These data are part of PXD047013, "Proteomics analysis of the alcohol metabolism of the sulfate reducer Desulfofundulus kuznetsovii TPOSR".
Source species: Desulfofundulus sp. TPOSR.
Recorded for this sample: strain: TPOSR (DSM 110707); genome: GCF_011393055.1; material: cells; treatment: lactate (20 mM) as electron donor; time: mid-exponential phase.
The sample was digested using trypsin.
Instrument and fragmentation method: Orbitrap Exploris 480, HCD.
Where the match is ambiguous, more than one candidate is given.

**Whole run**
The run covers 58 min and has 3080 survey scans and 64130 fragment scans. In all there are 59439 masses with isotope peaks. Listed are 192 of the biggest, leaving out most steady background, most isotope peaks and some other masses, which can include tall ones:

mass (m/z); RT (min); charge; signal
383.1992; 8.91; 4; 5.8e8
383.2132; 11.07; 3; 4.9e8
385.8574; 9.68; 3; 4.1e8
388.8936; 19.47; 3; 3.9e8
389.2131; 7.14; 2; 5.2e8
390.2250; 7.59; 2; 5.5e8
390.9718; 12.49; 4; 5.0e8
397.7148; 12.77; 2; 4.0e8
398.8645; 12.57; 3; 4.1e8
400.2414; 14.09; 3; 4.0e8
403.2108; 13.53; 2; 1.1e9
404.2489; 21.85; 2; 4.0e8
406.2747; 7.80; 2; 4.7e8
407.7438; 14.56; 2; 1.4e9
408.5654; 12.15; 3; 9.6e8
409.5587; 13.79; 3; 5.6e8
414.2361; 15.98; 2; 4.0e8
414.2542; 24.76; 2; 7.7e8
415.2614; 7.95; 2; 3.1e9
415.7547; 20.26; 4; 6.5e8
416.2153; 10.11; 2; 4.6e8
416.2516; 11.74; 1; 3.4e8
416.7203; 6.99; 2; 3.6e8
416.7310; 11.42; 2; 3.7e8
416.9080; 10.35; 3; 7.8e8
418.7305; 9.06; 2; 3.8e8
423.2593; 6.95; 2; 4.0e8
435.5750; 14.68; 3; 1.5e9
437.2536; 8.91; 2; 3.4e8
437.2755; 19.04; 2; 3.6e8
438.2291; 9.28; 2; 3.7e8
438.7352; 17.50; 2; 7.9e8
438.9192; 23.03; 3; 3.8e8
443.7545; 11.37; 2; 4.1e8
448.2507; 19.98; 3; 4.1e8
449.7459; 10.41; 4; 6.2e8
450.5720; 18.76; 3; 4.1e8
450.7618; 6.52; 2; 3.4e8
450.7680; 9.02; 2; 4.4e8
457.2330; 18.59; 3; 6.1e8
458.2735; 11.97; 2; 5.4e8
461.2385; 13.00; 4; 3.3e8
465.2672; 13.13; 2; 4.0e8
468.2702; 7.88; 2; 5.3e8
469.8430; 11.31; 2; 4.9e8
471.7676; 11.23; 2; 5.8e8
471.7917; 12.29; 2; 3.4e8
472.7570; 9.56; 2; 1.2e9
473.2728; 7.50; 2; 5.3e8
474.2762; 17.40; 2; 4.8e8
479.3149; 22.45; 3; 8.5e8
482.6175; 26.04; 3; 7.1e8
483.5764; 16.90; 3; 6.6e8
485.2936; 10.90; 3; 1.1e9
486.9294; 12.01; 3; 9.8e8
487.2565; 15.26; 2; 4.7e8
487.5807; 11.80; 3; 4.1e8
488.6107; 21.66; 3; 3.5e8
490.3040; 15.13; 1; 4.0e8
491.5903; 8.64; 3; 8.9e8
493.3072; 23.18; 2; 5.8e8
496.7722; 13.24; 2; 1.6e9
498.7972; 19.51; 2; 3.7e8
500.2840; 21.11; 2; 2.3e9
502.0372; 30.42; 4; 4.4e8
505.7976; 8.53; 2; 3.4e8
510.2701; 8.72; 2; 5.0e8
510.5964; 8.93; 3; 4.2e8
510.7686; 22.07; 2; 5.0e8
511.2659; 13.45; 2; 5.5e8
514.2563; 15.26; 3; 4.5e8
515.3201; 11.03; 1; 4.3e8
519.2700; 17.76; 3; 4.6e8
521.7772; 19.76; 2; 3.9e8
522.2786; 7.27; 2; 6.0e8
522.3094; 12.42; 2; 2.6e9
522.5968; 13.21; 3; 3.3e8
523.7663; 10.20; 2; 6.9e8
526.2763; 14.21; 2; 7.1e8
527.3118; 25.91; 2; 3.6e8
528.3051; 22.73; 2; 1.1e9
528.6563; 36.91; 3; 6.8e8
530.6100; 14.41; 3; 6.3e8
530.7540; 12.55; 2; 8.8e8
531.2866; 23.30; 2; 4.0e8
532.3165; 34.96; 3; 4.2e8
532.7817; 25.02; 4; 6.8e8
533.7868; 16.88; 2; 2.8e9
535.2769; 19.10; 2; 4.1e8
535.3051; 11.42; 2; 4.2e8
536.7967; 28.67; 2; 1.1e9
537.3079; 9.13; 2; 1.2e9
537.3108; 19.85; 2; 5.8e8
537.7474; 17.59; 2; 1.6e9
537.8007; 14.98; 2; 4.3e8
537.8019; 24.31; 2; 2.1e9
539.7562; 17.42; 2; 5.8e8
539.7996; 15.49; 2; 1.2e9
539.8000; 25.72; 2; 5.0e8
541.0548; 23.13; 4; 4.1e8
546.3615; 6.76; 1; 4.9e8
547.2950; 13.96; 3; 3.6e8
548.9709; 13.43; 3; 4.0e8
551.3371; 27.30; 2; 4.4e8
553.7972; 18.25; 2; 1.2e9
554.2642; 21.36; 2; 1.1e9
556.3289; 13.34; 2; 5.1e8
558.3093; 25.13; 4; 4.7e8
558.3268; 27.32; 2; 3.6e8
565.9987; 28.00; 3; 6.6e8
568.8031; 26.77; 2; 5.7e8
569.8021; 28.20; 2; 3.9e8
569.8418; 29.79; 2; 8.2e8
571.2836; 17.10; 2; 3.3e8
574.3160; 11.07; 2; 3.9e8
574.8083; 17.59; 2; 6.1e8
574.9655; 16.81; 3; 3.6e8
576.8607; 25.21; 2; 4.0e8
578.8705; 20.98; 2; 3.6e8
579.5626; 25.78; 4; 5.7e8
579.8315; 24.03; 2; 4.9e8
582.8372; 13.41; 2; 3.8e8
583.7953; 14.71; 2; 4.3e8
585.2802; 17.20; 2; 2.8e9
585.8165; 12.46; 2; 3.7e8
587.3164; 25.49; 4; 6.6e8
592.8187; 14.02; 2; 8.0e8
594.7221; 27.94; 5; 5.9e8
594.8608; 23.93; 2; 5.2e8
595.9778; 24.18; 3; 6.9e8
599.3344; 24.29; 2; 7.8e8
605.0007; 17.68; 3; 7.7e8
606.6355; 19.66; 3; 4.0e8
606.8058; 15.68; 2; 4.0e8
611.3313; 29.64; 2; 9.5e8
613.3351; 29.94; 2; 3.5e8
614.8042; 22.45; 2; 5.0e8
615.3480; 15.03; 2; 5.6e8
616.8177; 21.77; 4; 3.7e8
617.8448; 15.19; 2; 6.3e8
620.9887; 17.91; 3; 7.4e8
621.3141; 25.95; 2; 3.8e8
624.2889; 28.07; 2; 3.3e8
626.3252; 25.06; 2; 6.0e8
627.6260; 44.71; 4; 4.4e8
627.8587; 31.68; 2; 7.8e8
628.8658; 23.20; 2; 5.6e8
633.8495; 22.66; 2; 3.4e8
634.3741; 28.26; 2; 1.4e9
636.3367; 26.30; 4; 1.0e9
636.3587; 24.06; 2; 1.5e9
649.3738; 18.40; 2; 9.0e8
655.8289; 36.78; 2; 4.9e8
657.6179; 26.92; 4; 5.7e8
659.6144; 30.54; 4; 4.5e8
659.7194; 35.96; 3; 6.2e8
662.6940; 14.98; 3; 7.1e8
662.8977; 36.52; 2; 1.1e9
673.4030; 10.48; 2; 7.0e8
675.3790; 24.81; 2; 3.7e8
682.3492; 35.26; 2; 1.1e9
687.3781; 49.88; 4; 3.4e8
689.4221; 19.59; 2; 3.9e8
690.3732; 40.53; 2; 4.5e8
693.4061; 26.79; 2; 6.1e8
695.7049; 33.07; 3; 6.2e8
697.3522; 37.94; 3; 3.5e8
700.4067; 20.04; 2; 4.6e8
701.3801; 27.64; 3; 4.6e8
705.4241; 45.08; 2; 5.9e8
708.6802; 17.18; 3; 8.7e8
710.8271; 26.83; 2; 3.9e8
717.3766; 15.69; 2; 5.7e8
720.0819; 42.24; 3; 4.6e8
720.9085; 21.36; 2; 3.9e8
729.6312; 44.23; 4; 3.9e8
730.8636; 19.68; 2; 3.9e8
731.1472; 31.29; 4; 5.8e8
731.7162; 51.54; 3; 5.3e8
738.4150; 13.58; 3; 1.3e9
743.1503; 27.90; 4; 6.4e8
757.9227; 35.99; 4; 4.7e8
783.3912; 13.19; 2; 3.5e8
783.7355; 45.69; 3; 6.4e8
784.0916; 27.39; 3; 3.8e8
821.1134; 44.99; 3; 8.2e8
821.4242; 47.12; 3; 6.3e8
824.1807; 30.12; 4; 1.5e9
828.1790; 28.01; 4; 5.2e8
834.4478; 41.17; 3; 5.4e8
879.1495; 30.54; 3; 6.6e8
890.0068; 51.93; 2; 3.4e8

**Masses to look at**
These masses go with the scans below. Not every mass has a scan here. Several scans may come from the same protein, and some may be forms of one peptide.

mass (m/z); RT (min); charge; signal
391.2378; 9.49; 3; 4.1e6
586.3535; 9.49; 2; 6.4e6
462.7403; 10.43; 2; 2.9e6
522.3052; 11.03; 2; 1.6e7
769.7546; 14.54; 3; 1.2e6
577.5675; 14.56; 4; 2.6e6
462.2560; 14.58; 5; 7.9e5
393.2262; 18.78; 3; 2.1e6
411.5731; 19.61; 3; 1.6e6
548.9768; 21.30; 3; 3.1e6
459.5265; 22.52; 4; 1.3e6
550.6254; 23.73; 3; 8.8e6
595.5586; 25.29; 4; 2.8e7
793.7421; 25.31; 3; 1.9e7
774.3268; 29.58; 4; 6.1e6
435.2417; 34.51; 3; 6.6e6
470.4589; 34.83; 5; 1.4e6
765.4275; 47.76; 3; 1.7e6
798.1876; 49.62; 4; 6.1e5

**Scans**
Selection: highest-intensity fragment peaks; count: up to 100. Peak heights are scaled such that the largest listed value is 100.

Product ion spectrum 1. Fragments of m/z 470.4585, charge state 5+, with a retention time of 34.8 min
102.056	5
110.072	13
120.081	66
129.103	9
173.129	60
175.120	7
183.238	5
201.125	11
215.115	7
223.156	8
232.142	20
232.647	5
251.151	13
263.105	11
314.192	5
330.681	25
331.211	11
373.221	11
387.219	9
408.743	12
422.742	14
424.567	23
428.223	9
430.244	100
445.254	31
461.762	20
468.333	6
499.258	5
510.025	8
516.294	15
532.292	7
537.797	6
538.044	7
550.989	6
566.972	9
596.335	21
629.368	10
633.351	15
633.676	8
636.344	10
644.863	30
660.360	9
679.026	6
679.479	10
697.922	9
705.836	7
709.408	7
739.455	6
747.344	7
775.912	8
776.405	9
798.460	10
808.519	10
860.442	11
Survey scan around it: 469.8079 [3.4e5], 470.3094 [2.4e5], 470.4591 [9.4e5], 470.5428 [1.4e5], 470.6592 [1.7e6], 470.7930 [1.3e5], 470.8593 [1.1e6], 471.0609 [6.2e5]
Top candidate: SLLHSLFFDPKRYDLANVGR
Assignment confidence: 0.99
Other possibilities: nothing close
Peak identities:
  110.072 Imm-H
  120.081 Imm-F
  173.129 a2
  175.120 y1
  201.125 b2
  215.115 y2-NH3
  223.156 int(LH-CO)
  232.142 y2
  251.151 int(LH)
  263.105 int(FD)
  331.211 y3
  428.223 y4-NH3
  430.244 y11+++
  445.254 y4
  516.294 y5
  532.292 y9++
  596.335 y10++
  629.368 y6
  636.344 y11-NH3++
  644.863 y11++
  679.026 y17+++
  775.912 y13++
  798.460 b7
  860.442 b14++

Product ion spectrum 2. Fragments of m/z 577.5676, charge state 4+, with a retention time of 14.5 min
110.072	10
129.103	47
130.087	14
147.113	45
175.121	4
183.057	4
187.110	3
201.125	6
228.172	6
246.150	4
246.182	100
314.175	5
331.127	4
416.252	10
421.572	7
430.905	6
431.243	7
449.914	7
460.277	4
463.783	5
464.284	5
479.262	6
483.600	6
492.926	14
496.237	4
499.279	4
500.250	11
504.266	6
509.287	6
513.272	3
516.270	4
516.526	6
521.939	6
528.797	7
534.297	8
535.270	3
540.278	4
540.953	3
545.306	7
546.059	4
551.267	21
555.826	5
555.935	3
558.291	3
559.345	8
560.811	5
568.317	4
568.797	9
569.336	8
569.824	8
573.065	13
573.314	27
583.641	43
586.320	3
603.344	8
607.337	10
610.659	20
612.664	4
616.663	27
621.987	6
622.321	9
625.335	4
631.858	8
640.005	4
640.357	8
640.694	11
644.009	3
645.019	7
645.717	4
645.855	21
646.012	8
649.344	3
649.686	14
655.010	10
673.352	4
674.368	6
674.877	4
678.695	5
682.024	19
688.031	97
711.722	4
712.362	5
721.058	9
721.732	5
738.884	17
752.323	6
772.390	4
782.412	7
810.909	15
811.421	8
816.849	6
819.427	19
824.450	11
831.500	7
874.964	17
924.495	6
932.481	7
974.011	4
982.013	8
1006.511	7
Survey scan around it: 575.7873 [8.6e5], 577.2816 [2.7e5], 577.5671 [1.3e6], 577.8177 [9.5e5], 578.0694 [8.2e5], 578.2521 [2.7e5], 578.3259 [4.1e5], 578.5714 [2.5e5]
Top candidate: EVRDTSLRVPHGESGKVVDVK
Assignment confidence: 0.99
Other possibilities: nothing close
Peak identities:
  110.072 Imm-H
  129.103 y1-H2O
  130.087 y1-NH3
  147.113 y1
  201.125 a2
  228.172 y2-H2O
  246.182 y2
  314.175 int(VVD)
  331.127 int(GESG)
  416.252 y8++
  430.905 b11+++
  431.243 b11+++ isotope
  449.914 b12+++
  460.277 y4
  479.262 b8++
  492.926 b13+++
  500.250 b4
  509.287 y10++
  521.939 b14+++
  528.797 b9++
  540.953 b15+++
  545.306 y20++++
  559.345 y5
  568.317 b10-H2O++
  573.065 precursor-H2O++++
  573.314 precursor-NH3++++
  583.641 b16+++
  603.344 y17+++
  616.663 b17+++
  645.855 b11++
  649.686 b18+++
  674.368 b12++
  688.031 b19+++
  721.058 b20+++
  738.884 b13++
  782.412 b14++
  810.909 b15++
  831.500 y8
  874.964 b16++
  924.495 b17++

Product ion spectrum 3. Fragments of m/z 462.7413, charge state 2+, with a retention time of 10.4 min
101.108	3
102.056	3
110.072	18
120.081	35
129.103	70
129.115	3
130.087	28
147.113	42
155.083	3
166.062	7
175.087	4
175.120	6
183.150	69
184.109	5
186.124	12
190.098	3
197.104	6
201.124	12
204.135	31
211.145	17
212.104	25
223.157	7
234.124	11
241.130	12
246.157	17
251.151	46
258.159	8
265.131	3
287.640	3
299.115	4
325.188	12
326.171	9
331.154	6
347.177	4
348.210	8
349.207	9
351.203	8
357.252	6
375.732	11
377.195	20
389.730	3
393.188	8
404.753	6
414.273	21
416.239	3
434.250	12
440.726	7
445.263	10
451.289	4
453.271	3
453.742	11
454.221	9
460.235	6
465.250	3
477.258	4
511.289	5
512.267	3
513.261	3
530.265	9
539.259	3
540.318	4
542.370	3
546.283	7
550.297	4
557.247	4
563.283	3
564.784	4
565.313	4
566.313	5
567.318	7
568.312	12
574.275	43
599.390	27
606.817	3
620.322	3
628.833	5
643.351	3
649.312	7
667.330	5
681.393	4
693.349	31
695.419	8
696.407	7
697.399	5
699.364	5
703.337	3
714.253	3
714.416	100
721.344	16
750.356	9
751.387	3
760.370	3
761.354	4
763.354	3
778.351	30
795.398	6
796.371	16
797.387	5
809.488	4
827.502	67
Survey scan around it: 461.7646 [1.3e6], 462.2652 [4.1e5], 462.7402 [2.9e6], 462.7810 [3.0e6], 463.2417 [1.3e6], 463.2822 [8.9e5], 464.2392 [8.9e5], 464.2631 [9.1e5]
Top candidate: TRW(+15.99)NFGK
Assignment confidence: 0.90
Other possibilities: nothing close
Peak identities:
  101.108 Imm-K
  120.081 Imm-F
  129.103 y1-H2O
  129.115 Imm-R
  130.087 y1-NH3
  147.113 y1
  186.124 y2-H2O
  204.135 y2
  241.130 b2-NH3
  258.159 b2
  287.640 b4++
  351.203 y3
  454.221 precursor-NH3++
  460.235 b3
  465.250 y4
  546.283 a4
  557.247 b4-NH3
  574.275 b4
  667.330 y5
  693.349 a5
  703.337 b5-H2O
  721.344 b5
  778.351 b6

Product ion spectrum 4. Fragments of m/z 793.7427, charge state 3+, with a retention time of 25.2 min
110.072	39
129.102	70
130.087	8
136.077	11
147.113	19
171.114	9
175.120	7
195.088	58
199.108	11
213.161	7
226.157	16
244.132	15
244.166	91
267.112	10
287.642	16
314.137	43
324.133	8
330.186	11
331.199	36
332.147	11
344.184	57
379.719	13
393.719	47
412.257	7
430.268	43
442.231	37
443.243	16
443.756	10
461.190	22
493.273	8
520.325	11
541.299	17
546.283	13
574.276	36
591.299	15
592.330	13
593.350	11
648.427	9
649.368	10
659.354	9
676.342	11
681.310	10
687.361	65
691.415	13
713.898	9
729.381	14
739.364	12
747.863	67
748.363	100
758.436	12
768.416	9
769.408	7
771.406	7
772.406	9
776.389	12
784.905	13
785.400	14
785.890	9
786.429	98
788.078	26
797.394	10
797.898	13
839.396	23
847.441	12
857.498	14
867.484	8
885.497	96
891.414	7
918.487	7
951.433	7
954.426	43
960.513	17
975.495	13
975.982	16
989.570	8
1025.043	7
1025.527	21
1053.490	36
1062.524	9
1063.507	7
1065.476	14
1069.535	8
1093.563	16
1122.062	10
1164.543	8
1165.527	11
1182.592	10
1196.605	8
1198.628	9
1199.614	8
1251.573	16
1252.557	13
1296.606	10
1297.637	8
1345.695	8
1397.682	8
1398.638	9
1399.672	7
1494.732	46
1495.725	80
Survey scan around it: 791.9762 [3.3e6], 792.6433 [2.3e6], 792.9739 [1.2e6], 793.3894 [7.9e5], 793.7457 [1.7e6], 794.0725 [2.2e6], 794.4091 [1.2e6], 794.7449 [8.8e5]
Top candidate: HGHEILVVPTDKVDYMDVSPK
Assignment confidence: 0.99
Other possibilities: nothing close
Peak identities:
  110.072 Imm-H
  129.102 y1-H2O
  130.087 y1-NH3
  136.077 Imm-Y
  147.113 y1
  171.114 int(PT-CO)
  195.088 b2
  199.108 int(PT)
  213.161 int(LV)
  226.157 y2-H2O
  244.132 int(DK)
  244.166 y2
  267.112 int(HE)
  287.642 b5++
  314.137 b3-H2O
  324.133 int(GHE)
  331.199 y3
  332.147 b3
  344.184 b6++
  393.719 b7++
  412.257 y4-H2O
  430.268 y4
  442.231 int(PTDK)
  461.190 b4
  541.299 int(PTDKV)
  546.283 a5
  574.276 b5
  591.299 y10++
  676.342 y6
  687.361 b6
  747.863 y13++
  748.363 y13++ isotope
  758.436 a7
  768.416 b7-H2O
  786.429 b7
  797.394 y14++
  797.898 y14++ isotope
  839.396 y7
  857.498 a8
  867.484 b8-H2O
  885.497 b8
  954.426 y8
  1053.490 y9
  1198.628 b11
  1296.606 y11
  1397.682 y12
  1494.732 y13
  1495.725 y13 isotope

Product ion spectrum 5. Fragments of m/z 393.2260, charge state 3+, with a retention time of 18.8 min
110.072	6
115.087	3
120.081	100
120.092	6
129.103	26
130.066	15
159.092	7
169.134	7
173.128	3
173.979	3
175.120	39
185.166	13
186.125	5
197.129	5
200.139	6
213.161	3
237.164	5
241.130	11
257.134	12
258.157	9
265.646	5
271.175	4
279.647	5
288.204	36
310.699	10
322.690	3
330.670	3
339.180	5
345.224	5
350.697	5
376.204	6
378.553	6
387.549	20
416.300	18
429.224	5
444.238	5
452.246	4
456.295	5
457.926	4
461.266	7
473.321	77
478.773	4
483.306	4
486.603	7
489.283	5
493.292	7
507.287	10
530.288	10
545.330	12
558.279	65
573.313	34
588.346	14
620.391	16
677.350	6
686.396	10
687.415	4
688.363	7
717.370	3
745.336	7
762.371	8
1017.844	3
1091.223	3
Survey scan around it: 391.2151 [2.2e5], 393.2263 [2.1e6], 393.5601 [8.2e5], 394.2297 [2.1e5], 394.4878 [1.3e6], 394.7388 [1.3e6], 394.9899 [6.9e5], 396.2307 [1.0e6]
Top candidate: TRWNFGKLR
Assignment confidence: 0.99
Other possibilities: nothing close
Peak identities:
  120.081 Imm-F
  159.092 Imm-W
  175.120 y1
  186.125 int(GK)
  200.139 y3-NH3++
  237.164 y4++
  241.130 b2-NH3
  258.157 b2
  271.175 y2-NH3
  279.647 b4++
  288.204 y2
  310.699 y5++
  387.549 precursor-NH3+++
  416.300 y3
  444.238 b3
  452.246 y7-NH3++
  456.295 y4-NH3
  473.321 y4
  530.288 a4
  558.279 b4
  620.391 y5
  762.371 b6

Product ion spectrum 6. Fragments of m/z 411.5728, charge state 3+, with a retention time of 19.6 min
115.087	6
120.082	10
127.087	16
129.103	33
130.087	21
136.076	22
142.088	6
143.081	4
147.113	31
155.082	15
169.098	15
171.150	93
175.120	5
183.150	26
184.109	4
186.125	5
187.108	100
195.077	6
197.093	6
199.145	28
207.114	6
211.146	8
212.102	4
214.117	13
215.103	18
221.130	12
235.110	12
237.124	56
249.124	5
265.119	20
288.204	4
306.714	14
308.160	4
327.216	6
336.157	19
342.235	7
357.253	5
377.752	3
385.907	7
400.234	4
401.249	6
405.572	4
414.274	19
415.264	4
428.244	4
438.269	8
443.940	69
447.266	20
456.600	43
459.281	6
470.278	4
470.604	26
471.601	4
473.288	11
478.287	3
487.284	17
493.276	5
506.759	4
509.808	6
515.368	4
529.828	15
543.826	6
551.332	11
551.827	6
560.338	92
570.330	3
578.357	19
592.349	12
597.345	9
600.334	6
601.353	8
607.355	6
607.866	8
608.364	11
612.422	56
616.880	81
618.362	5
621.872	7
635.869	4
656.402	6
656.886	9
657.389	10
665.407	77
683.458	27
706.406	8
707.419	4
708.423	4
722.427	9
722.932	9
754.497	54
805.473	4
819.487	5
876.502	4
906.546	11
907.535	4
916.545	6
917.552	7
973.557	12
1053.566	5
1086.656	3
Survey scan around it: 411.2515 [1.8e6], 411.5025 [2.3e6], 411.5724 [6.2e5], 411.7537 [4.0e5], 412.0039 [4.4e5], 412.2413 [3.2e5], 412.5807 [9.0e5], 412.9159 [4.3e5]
Top candidate: DVTYAAPLRVK
Assignment confidence: 0.99
Other possibilities: nothing close
Peak identities:
  129.103 y1-H2O
  130.087 y1-NH3
  136.076 Imm-Y
  147.113 y1
  187.108 a2
  197.093 b2-H2O
  215.103 b2
  306.714 y5++
  336.157 int(TYA)
  342.235 y6++
  377.752 y7++
  405.572 precursor-H2O+++
  459.281 y8++
  509.808 y9++
  515.368 y4
  612.422 y5
  683.458 y6
  754.497 y7
  917.552 y8

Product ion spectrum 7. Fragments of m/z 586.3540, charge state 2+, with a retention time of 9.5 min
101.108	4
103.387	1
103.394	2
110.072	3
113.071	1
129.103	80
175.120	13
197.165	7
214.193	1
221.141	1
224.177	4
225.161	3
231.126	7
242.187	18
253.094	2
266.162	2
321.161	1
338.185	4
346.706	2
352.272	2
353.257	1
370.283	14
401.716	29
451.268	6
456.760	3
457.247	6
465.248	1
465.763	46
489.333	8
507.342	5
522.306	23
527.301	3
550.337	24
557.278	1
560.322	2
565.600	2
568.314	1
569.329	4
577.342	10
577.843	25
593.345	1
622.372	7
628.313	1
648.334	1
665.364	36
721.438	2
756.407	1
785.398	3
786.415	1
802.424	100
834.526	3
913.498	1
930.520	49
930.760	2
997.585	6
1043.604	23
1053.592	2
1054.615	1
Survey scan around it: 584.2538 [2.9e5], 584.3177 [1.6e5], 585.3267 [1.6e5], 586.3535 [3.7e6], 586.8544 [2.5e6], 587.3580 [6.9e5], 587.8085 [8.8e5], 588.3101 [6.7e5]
Top candidate: KLKHDVLYR
Assignment confidence: 0.99
Other possibilities: nothing close
Peak identities:
  101.108 a1
  110.072 Imm-H
  175.120 y1
  214.193 a2
  224.177 b2-H2O
  225.161 b2-NH3
  242.187 b2
  253.094 int(HD)
  266.162 int(KH)
  321.161 y2-NH3
  338.185 y2
  352.272 b3-H2O
  353.257 b3-NH3
  370.283 b3
  401.716 y6++
  451.268 y3
  456.760 y7-H2O++
  457.247 y7-NH3++
  465.248 int(HDVL)
  465.763 y7++
  489.333 b4-H2O
  507.342 b4
  522.306 y8++
  550.337 y4
  577.843 precursor-NH3++
  622.372 b5
  648.334 y5-NH3
  665.364 y5
  721.438 b6
  785.398 y6-NH3
  802.424 y6
  834.526 b7
  913.498 y7-NH3
  930.520 y7
  997.585 b8
  1043.604 y8

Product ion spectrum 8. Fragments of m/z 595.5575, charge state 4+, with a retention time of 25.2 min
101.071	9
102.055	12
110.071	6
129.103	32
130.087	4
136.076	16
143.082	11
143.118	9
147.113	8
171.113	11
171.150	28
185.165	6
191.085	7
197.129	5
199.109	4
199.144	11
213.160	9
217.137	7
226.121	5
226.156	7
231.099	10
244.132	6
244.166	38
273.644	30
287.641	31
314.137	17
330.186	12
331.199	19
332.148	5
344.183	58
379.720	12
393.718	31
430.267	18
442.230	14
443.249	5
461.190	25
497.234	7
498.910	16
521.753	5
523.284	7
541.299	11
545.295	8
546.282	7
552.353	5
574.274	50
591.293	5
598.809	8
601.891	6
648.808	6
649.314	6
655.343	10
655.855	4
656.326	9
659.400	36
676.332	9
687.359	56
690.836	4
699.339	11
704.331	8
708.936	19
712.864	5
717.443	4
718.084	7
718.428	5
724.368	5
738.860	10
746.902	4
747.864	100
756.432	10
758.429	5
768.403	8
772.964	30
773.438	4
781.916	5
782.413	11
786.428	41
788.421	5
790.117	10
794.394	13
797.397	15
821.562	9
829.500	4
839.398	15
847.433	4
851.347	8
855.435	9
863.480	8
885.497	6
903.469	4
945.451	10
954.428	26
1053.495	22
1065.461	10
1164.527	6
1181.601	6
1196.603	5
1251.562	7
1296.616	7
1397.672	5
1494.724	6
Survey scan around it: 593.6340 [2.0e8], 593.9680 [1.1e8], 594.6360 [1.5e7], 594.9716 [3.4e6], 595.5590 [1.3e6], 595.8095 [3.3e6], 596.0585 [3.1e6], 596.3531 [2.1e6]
The same neutral mass as scan 4, in a different charge state and at about the same time. Shared peaks include scan 4's y8, y9, y10++, y11, y12, y13, y13++ and y14++.
Top candidate: HGHEILVVPTDKVDYMDVSPK
Assignment confidence: 0.99
Other possibilities: nothing close
Peak identities:
  102.055 Imm-E
  110.071 Imm-H
  129.103 y1-H2O
  130.087 y1-NH3
  136.076 Imm-Y
  147.113 y1
  171.113 int(PT-CO)
  171.150 int(VV-CO)
  185.165 int(LV-CO)
  197.129 int(VP)
  199.109 int(PT)
  199.144 int(VV)
  213.160 int(LV)
  226.156 y2-H2O
  231.099 b4++
  244.132 int(DK)
  244.166 y2
  287.641 b5++
  314.137 b3-H2O
  331.199 y3
  332.148 b3
  344.183 b6++
  393.718 b7++
  430.267 y4
  442.230 int(PTDK)
  443.249 b8++
  461.190 b4
  498.910 y13+++
  541.299 int(PTDKV)
  545.295 y5
  546.282 a5
  574.274 b5
  591.293 y10++
  648.808 y11++
  649.314 y11++ isotope
  655.343 b12-NH3++
  656.326 int(PTDKVD)
  676.332 y6
  687.359 b6
  699.339 y12++
  738.860 y13-H2O++
  747.864 y13++
  758.429 a7
  786.428 b7
  797.397 y14++
  839.398 y7
  885.497 b8
  903.469 y16++
  954.428 y8
  1053.495 y9
  1181.601 y10
  1296.616 y11
  1397.672 y12
  1494.724 y13

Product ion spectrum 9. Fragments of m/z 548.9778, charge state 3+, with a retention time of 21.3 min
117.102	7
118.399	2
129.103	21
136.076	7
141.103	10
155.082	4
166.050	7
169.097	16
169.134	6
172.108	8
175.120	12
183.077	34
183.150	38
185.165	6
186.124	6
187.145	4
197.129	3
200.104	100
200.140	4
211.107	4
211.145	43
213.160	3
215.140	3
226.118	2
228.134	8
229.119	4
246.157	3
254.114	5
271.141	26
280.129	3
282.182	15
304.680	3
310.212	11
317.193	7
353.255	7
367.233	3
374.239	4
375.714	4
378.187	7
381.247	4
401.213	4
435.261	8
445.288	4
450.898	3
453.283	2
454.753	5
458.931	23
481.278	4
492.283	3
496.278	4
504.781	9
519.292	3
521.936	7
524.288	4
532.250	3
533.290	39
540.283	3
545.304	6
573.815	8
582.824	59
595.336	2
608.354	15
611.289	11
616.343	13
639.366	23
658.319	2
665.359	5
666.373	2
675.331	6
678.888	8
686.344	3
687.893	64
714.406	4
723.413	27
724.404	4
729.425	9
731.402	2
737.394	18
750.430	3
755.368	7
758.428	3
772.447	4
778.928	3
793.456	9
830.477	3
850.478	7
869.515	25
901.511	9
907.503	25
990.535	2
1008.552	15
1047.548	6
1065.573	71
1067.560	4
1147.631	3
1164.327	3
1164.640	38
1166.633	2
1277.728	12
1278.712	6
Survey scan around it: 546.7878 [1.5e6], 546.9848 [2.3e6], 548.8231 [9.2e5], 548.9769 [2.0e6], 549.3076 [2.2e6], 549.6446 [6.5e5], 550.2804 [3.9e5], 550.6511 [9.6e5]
Top candidate: AQAPLVGTGIEYKAAR
Assignment confidence: 0.50
Other possibilities: AQAPLVGTGLEYKAAR (0.50)
These differ only by I and L, which have the same mass.
Peak identities, taking the likeliest candidate:
  136.076 Imm-Y
  141.103 int(AP-CO)
  169.097 int(AP)
  172.108 a2
  175.120 y1
  183.077 b2-NH3
  183.150 int(PL-CO)
  185.165 int(LV-CO)
  200.104 b2
  200.140 int(KA)
  211.145 int(PL)
  213.160 int(LV)
  246.157 y2
  254.114 b3-NH3
  271.141 b3
  282.182 int(APL)
  304.680 y5++
  310.212 int(PLV)
  317.193 y3
  367.233 int(PLVG)
  445.288 y4
  453.283 a5
  458.931 y13+++
  481.278 b5
  504.781 y9++
  524.288 y10-H2O++
  533.290 y10++
  573.815 y11-H2O++
  582.824 y11++
  608.354 y5
  639.366 y12++
  678.888 y13-H2O++
  687.893 y13++
  714.406 y14-H2O++
  723.413 y14++
  737.394 y6
  778.928 y15-NH3++
  850.478 y7
  907.503 y8
  990.535 y9-H2O
  1008.552 y9
  1065.573 y10
  1164.640 y11
  1277.728 y12

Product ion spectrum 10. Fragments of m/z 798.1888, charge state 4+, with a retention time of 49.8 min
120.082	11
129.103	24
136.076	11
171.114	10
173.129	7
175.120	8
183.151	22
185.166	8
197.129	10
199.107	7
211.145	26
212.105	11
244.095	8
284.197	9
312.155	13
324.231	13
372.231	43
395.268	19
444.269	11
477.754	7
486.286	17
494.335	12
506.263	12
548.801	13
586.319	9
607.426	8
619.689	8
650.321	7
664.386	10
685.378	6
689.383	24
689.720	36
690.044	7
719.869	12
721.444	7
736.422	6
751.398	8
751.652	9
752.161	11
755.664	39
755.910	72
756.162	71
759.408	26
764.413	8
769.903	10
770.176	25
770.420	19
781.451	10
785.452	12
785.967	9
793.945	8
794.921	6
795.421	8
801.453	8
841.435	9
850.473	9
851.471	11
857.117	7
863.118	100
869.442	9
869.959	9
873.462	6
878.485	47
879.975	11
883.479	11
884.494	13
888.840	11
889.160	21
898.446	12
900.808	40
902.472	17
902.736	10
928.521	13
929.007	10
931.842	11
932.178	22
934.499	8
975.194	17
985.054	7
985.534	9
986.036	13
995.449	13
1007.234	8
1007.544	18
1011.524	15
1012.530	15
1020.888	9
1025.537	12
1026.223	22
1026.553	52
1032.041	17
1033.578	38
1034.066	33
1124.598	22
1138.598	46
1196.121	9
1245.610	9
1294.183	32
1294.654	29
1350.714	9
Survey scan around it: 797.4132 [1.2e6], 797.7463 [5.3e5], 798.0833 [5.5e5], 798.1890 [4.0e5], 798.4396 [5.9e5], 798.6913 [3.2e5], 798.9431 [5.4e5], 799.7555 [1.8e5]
Top candidate: LGPEEITRDIPNVGEEILKDLDERGIIR
Assignment confidence: 0.90
Other possibilities: nothing close
Peak identities:
  171.114 b2
  175.120 y1
  284.197 int(GII)
  372.231 y6++
  486.286 y8++
  506.263 b9++
  664.386 y11++
  689.383 y18+++
  689.720 y18+++ isotope
  755.664 y26++++
  755.910 y26++++ isotope
  756.162 y26++++ 2nd isotope
  785.452 y13++
  793.945 precursor-NH3++++
  869.959 y15-NH3++
  878.485 y15++
  888.840 y23+++
  931.842 y24+++
  932.178 y24+++ isotope
  985.054 y17++
  1011.524 b9
  1012.530 b9 isotope
  1026.223 y27+++
  1026.553 y27+++ isotope
  1033.578 y18++
  1124.598 b10
  1138.598 y20-H2O++

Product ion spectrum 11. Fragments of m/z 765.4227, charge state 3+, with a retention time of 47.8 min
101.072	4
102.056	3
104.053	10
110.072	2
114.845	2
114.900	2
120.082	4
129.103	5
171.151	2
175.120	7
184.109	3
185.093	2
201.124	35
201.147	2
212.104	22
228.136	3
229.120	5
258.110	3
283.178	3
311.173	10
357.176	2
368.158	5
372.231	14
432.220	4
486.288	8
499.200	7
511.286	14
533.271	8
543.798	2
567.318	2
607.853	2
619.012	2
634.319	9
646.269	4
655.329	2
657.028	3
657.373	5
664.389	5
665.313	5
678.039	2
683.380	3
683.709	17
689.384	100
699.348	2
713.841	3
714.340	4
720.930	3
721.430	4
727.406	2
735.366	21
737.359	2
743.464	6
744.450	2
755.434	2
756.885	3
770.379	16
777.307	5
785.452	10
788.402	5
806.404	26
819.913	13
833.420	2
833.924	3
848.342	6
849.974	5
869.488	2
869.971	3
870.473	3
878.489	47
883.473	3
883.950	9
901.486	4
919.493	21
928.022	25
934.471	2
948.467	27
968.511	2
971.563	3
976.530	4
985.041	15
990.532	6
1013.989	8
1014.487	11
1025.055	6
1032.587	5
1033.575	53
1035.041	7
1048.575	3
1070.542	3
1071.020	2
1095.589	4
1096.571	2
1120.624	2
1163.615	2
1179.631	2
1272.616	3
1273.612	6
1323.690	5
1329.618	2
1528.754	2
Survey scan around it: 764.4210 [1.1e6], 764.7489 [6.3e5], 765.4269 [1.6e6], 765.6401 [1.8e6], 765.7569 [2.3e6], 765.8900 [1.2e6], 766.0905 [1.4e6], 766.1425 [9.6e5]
Against scan 10, the neutral mass is about 895.48 Da lighter. Recurring here: that scan's y6++, y8++, y11++, y13++, y15++, y17++, y18++ and y18+++. Moved by the same mass: that scan's b10 to 229.120 (b2 here).
Top candidate: DIPNVGEEILKDLDERGIIR
Assignment confidence: 0.99
Other possibilities: nothing close
Peak identities:
  102.056 Imm-E
  175.120 y1
  201.124 a2
  201.147 y3++
  229.120 b2
  311.173 int(PNV)
  372.231 y6++
  486.288 y8++
  543.798 y9++
  607.853 y10++
  657.028 y17+++
  664.389 y11++
  689.384 y18+++
  720.930 y12++
  721.430 y12++ isotope
  743.464 y6
  785.452 y13++
  849.974 y14++
  869.488 y15-H2O++
  869.971 y15-NH3++
  870.473 y15-NH3++ isotope
  878.489 y15++
  919.493 y16-NH3++
  928.022 y16++
  971.563 y8
  976.530 y17-NH3++
  985.041 y17++
  1025.055 y18-NH3++
  1033.575 y18++
  1323.690 b12

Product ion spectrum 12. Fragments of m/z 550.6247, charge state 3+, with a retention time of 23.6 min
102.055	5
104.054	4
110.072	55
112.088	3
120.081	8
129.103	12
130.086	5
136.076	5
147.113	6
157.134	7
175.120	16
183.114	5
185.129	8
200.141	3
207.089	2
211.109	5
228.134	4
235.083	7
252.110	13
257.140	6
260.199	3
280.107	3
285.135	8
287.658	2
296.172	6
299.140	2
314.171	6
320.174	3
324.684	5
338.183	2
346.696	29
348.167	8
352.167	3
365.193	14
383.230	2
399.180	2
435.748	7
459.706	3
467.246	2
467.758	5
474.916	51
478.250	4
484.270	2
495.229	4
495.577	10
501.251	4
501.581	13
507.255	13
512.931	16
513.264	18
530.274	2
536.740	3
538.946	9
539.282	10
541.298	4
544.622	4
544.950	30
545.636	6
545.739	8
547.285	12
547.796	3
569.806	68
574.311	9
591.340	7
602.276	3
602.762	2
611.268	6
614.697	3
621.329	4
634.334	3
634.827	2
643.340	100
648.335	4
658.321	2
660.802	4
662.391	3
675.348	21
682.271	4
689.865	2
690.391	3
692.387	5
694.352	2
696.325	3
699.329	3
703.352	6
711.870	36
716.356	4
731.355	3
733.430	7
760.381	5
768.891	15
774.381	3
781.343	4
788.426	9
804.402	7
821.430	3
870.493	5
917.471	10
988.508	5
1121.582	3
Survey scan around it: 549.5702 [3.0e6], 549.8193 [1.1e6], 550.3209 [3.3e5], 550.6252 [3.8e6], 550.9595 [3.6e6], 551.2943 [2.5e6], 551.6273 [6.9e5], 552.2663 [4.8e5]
Top candidate: none found

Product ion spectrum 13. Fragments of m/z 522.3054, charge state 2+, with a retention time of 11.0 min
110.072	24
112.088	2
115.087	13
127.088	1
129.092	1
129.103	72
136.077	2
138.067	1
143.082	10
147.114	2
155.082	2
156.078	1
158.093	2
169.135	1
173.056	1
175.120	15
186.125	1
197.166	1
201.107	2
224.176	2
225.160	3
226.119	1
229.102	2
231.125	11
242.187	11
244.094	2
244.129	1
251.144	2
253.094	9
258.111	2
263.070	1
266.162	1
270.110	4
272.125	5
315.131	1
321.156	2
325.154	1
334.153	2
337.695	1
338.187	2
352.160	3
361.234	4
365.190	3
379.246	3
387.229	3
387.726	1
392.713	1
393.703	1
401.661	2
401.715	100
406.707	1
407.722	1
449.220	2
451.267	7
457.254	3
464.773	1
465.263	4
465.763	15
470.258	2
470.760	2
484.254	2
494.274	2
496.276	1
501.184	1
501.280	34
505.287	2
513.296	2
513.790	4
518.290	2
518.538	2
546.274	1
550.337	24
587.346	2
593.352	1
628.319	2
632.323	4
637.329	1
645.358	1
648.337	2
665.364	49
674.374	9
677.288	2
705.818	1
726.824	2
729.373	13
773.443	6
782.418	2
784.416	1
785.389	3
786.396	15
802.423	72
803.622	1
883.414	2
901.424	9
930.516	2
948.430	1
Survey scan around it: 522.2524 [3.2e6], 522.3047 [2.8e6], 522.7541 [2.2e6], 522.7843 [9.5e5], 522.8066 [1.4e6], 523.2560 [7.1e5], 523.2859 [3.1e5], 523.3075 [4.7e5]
Against scan 7, this peptide measures about 128.10 Da lighter. Shared peaks include that scan's y2, y3, y4, y5, y6, y6++, y7 and y7++. Shifted by that mass: scan 7's b3 to 242.187 (b2 here), b4 to 379.246 (b3 here), b5 to 494.274 (b4 here).
Top candidate: LKHDVLYR
Assignment confidence: 0.99
Other possibilities: nothing close
Peak identities:
  110.072 Imm-H
  112.088 Imm-R-NH3
  136.077 Imm-Y
  158.093 y1-NH3
  175.120 y1
  224.176 b2-H2O
  225.160 b2-NH3
  242.187 b2
  253.094 int(HD)
  266.162 int(KH)
  321.156 y2-NH3
  338.187 y2
  352.160 int(HDV)
  361.234 b3-H2O
  379.246 b3
  392.713 y6-H2O++
  401.715 y6++
  451.267 y3
  457.254 y7-NH3++
  465.763 y7++
  494.274 b4
  513.296 precursor-H2O++
  513.790 precursor-NH3++
  550.337 y4
  648.337 y5-NH3
  665.364 y5
  784.416 y6-H2O
  802.423 y6
  930.516 y7

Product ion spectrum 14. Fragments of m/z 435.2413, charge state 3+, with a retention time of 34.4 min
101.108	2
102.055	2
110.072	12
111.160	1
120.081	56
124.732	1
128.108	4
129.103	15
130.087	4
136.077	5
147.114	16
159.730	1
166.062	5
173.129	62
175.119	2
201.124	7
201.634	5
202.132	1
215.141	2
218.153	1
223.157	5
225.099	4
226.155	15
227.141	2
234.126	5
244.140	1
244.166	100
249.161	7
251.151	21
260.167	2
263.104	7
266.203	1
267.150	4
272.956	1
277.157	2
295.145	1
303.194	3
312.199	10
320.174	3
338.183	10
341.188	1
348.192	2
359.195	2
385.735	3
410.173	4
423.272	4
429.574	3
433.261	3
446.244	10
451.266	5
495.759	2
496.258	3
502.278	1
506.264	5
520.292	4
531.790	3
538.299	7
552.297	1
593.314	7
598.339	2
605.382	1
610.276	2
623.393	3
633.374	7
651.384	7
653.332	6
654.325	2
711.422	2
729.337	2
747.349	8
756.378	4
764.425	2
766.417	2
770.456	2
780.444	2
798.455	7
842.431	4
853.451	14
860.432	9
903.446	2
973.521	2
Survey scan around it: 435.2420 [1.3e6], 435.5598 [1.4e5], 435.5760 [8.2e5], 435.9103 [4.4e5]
Top candidate: SLLHSLFFDPK
Assignment confidence: 0.99
Other possibilities: nothing close
Peak identities:
  101.108 Imm-K
  110.072 Imm-H
  120.081 Imm-F
  129.103 y1-H2O
  130.087 y1-NH3
  147.114 y1
  173.129 a2
  201.124 b2
  223.157 int(LH-CO)
  225.099 int(HS)
  226.155 y2-H2O
  227.141 y2-NH3
  244.166 y2
  251.151 int(LH)
  263.104 int(FD)
  267.150 int(FF-CO)
  295.145 int(FF)
  320.174 int(LHS-H2O)
  338.183 int(LHS)
  341.188 y3-H2O
  348.192 int(SLF)
  359.195 y3
  410.173 int(FFD)
  423.272 a4
  433.261 b4-H2O
  451.266 b4
  495.759 y8++
  496.258 y8++ isotope
  506.264 y4
  520.292 b5-H2O
  538.299 b5
  552.297 y9++
  623.393 a6
  633.374 b6-H2O
  651.384 b6
  653.332 y5
  766.417 y6
  770.456 a7
  780.444 b7-H2O
  798.455 b7
  853.451 y7

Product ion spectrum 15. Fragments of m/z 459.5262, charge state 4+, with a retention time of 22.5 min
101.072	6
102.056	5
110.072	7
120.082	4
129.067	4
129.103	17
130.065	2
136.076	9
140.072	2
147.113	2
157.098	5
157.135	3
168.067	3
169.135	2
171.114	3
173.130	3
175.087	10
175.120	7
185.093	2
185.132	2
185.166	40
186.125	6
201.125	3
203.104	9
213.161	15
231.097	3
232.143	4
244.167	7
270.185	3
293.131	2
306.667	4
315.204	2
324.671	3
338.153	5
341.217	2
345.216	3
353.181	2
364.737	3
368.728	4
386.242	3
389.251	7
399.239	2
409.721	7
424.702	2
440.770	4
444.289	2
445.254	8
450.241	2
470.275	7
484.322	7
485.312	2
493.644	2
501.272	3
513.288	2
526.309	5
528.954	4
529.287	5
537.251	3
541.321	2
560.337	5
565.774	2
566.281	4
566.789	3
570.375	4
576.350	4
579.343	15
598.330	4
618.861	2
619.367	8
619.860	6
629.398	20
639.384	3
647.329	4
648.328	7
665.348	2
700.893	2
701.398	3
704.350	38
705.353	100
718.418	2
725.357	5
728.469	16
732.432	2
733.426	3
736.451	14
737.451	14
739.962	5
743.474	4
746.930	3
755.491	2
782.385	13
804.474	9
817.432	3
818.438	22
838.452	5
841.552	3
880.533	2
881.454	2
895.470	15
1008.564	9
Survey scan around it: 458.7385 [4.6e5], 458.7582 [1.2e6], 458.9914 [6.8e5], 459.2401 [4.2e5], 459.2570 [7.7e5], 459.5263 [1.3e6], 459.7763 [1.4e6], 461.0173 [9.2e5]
Top candidate: VGAEVRPGDILVGKVTPK
Assignment confidence: 0.99
Other possibilities: nothing close
Peak identities:
  102.056 Imm-E
  129.103 a2
  147.113 y1
  157.098 b2
  244.167 y2
  315.204 y6++
  345.216 y3
  364.737 y7++
  444.289 y4
  493.644 y14+++
  560.337 y16+++
  579.343 y17+++
  629.398 y6
  728.469 y7
  739.962 y14++
  804.474 y15++
  841.552 y8
  881.454 b9

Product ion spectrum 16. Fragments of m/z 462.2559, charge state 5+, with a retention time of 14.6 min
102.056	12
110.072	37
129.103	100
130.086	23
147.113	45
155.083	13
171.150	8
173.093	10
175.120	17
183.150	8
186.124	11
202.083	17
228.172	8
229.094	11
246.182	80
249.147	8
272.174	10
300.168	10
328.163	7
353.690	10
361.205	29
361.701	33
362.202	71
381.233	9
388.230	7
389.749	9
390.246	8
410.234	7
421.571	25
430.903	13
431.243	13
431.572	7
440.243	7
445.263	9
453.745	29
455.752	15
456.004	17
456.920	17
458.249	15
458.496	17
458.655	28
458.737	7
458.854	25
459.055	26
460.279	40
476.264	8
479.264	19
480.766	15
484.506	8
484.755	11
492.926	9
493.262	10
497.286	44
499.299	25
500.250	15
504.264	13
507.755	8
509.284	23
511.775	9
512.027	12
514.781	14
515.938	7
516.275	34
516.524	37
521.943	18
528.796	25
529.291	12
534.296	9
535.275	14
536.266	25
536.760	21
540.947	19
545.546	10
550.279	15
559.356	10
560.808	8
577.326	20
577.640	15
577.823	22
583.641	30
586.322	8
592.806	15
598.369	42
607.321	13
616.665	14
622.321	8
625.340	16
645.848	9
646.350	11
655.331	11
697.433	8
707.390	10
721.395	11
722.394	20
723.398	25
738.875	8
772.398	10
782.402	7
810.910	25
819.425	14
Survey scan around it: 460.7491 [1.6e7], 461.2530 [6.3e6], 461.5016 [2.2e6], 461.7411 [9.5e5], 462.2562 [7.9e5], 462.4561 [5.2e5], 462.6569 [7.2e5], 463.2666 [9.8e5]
Same neutral mass as scan 2, at another charge and at about the same time. Shared peaks include that scan's b15+++, b16+++, b17+++, y1, y2, y4, y5 and y10++.
Top candidate: EVRDTSLRVPHGESGKVVDVK
Assignment confidence: 0.99
Other possibilities: nothing close
Peak identities:
  102.056 a1
  110.072 Imm-H
  129.103 y1-H2O
  130.086 y1-NH3
  147.113 y1
  228.172 y2-H2O
  246.182 y2
  361.205 y3
  430.903 b11+++
  458.655 precursor-H2O^5
  458.854 precursor-NH3^5
  459.055 precursor-NH3^5 isotope
  460.279 y4
  479.264 b8++
  480.766 y9++
  492.926 b13+++
  493.262 b13+++ isotope
  500.250 b4
  509.284 y10++
  521.943 b14+++
  528.796 b9++
  540.947 b15+++
  559.356 y5
  577.326 b10++
  577.823 y11++
  583.641 b16+++
  616.665 b17+++
  645.848 b11++
  646.350 b11++ isotope
  738.875 b13++
  782.402 b14++
  810.910 b15++

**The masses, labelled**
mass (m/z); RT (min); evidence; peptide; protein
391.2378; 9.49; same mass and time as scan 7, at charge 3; KLKHDVLYR; rpoB
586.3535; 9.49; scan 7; KLKHDVLYR; rpoB
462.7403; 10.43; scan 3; TRW(+15.99)NFGK; rpoB
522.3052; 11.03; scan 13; LKHDVLYR; rpoB
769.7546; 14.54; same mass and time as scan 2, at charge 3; EVRDTSLRVPHGESGKVVDVK; rpoB
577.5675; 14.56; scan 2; EVRDTSLRVPHGESGKVVDVK; rpoB
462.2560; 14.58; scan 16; EVRDTSLRVPHGESGKVVDVK; rpoB
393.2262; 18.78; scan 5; TRWNFGKLR; rpoB
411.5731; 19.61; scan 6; DVTYAAPLRVK; rpoB
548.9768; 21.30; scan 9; AQAPLVGTGIEYKAAR (I or L uncertain); rpoB
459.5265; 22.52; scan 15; VGAEVRPGDILVGKVTPK; rpoB
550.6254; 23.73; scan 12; unknown; -
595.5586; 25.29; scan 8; HGHEILVVPTDKVDYMDVSPK; rpoB
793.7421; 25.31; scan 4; HGHEILVVPTDKVDYMDVSPK; rpoB
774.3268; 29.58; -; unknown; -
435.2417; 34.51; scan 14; SLLHSLFFDPK; rpoB
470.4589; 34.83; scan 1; SLLHSLFFDPKRYDLANVGR; rpoB
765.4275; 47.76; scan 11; DIPNVGEEILKDLDERGIIR; rpoB
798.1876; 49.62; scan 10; LGPEEITRDIPNVGEEILKDLDERGIIR; rpoB

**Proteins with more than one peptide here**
- Scans 1, 2, 3, 4, 5, 6, 7, 8, 9, 10, 11, 13, 14, 15 and 16: 13 peptides of DNA-directed RNA polymerase subunit beta (rpoB, A0A1M6LZP6, Desulfofundulus thermosubterraneus). These scans cover residues 10-18, 82-92, 250-269, 275-283, 532-552, 589-604, 732-777 and 799-819 of its 1151 residues.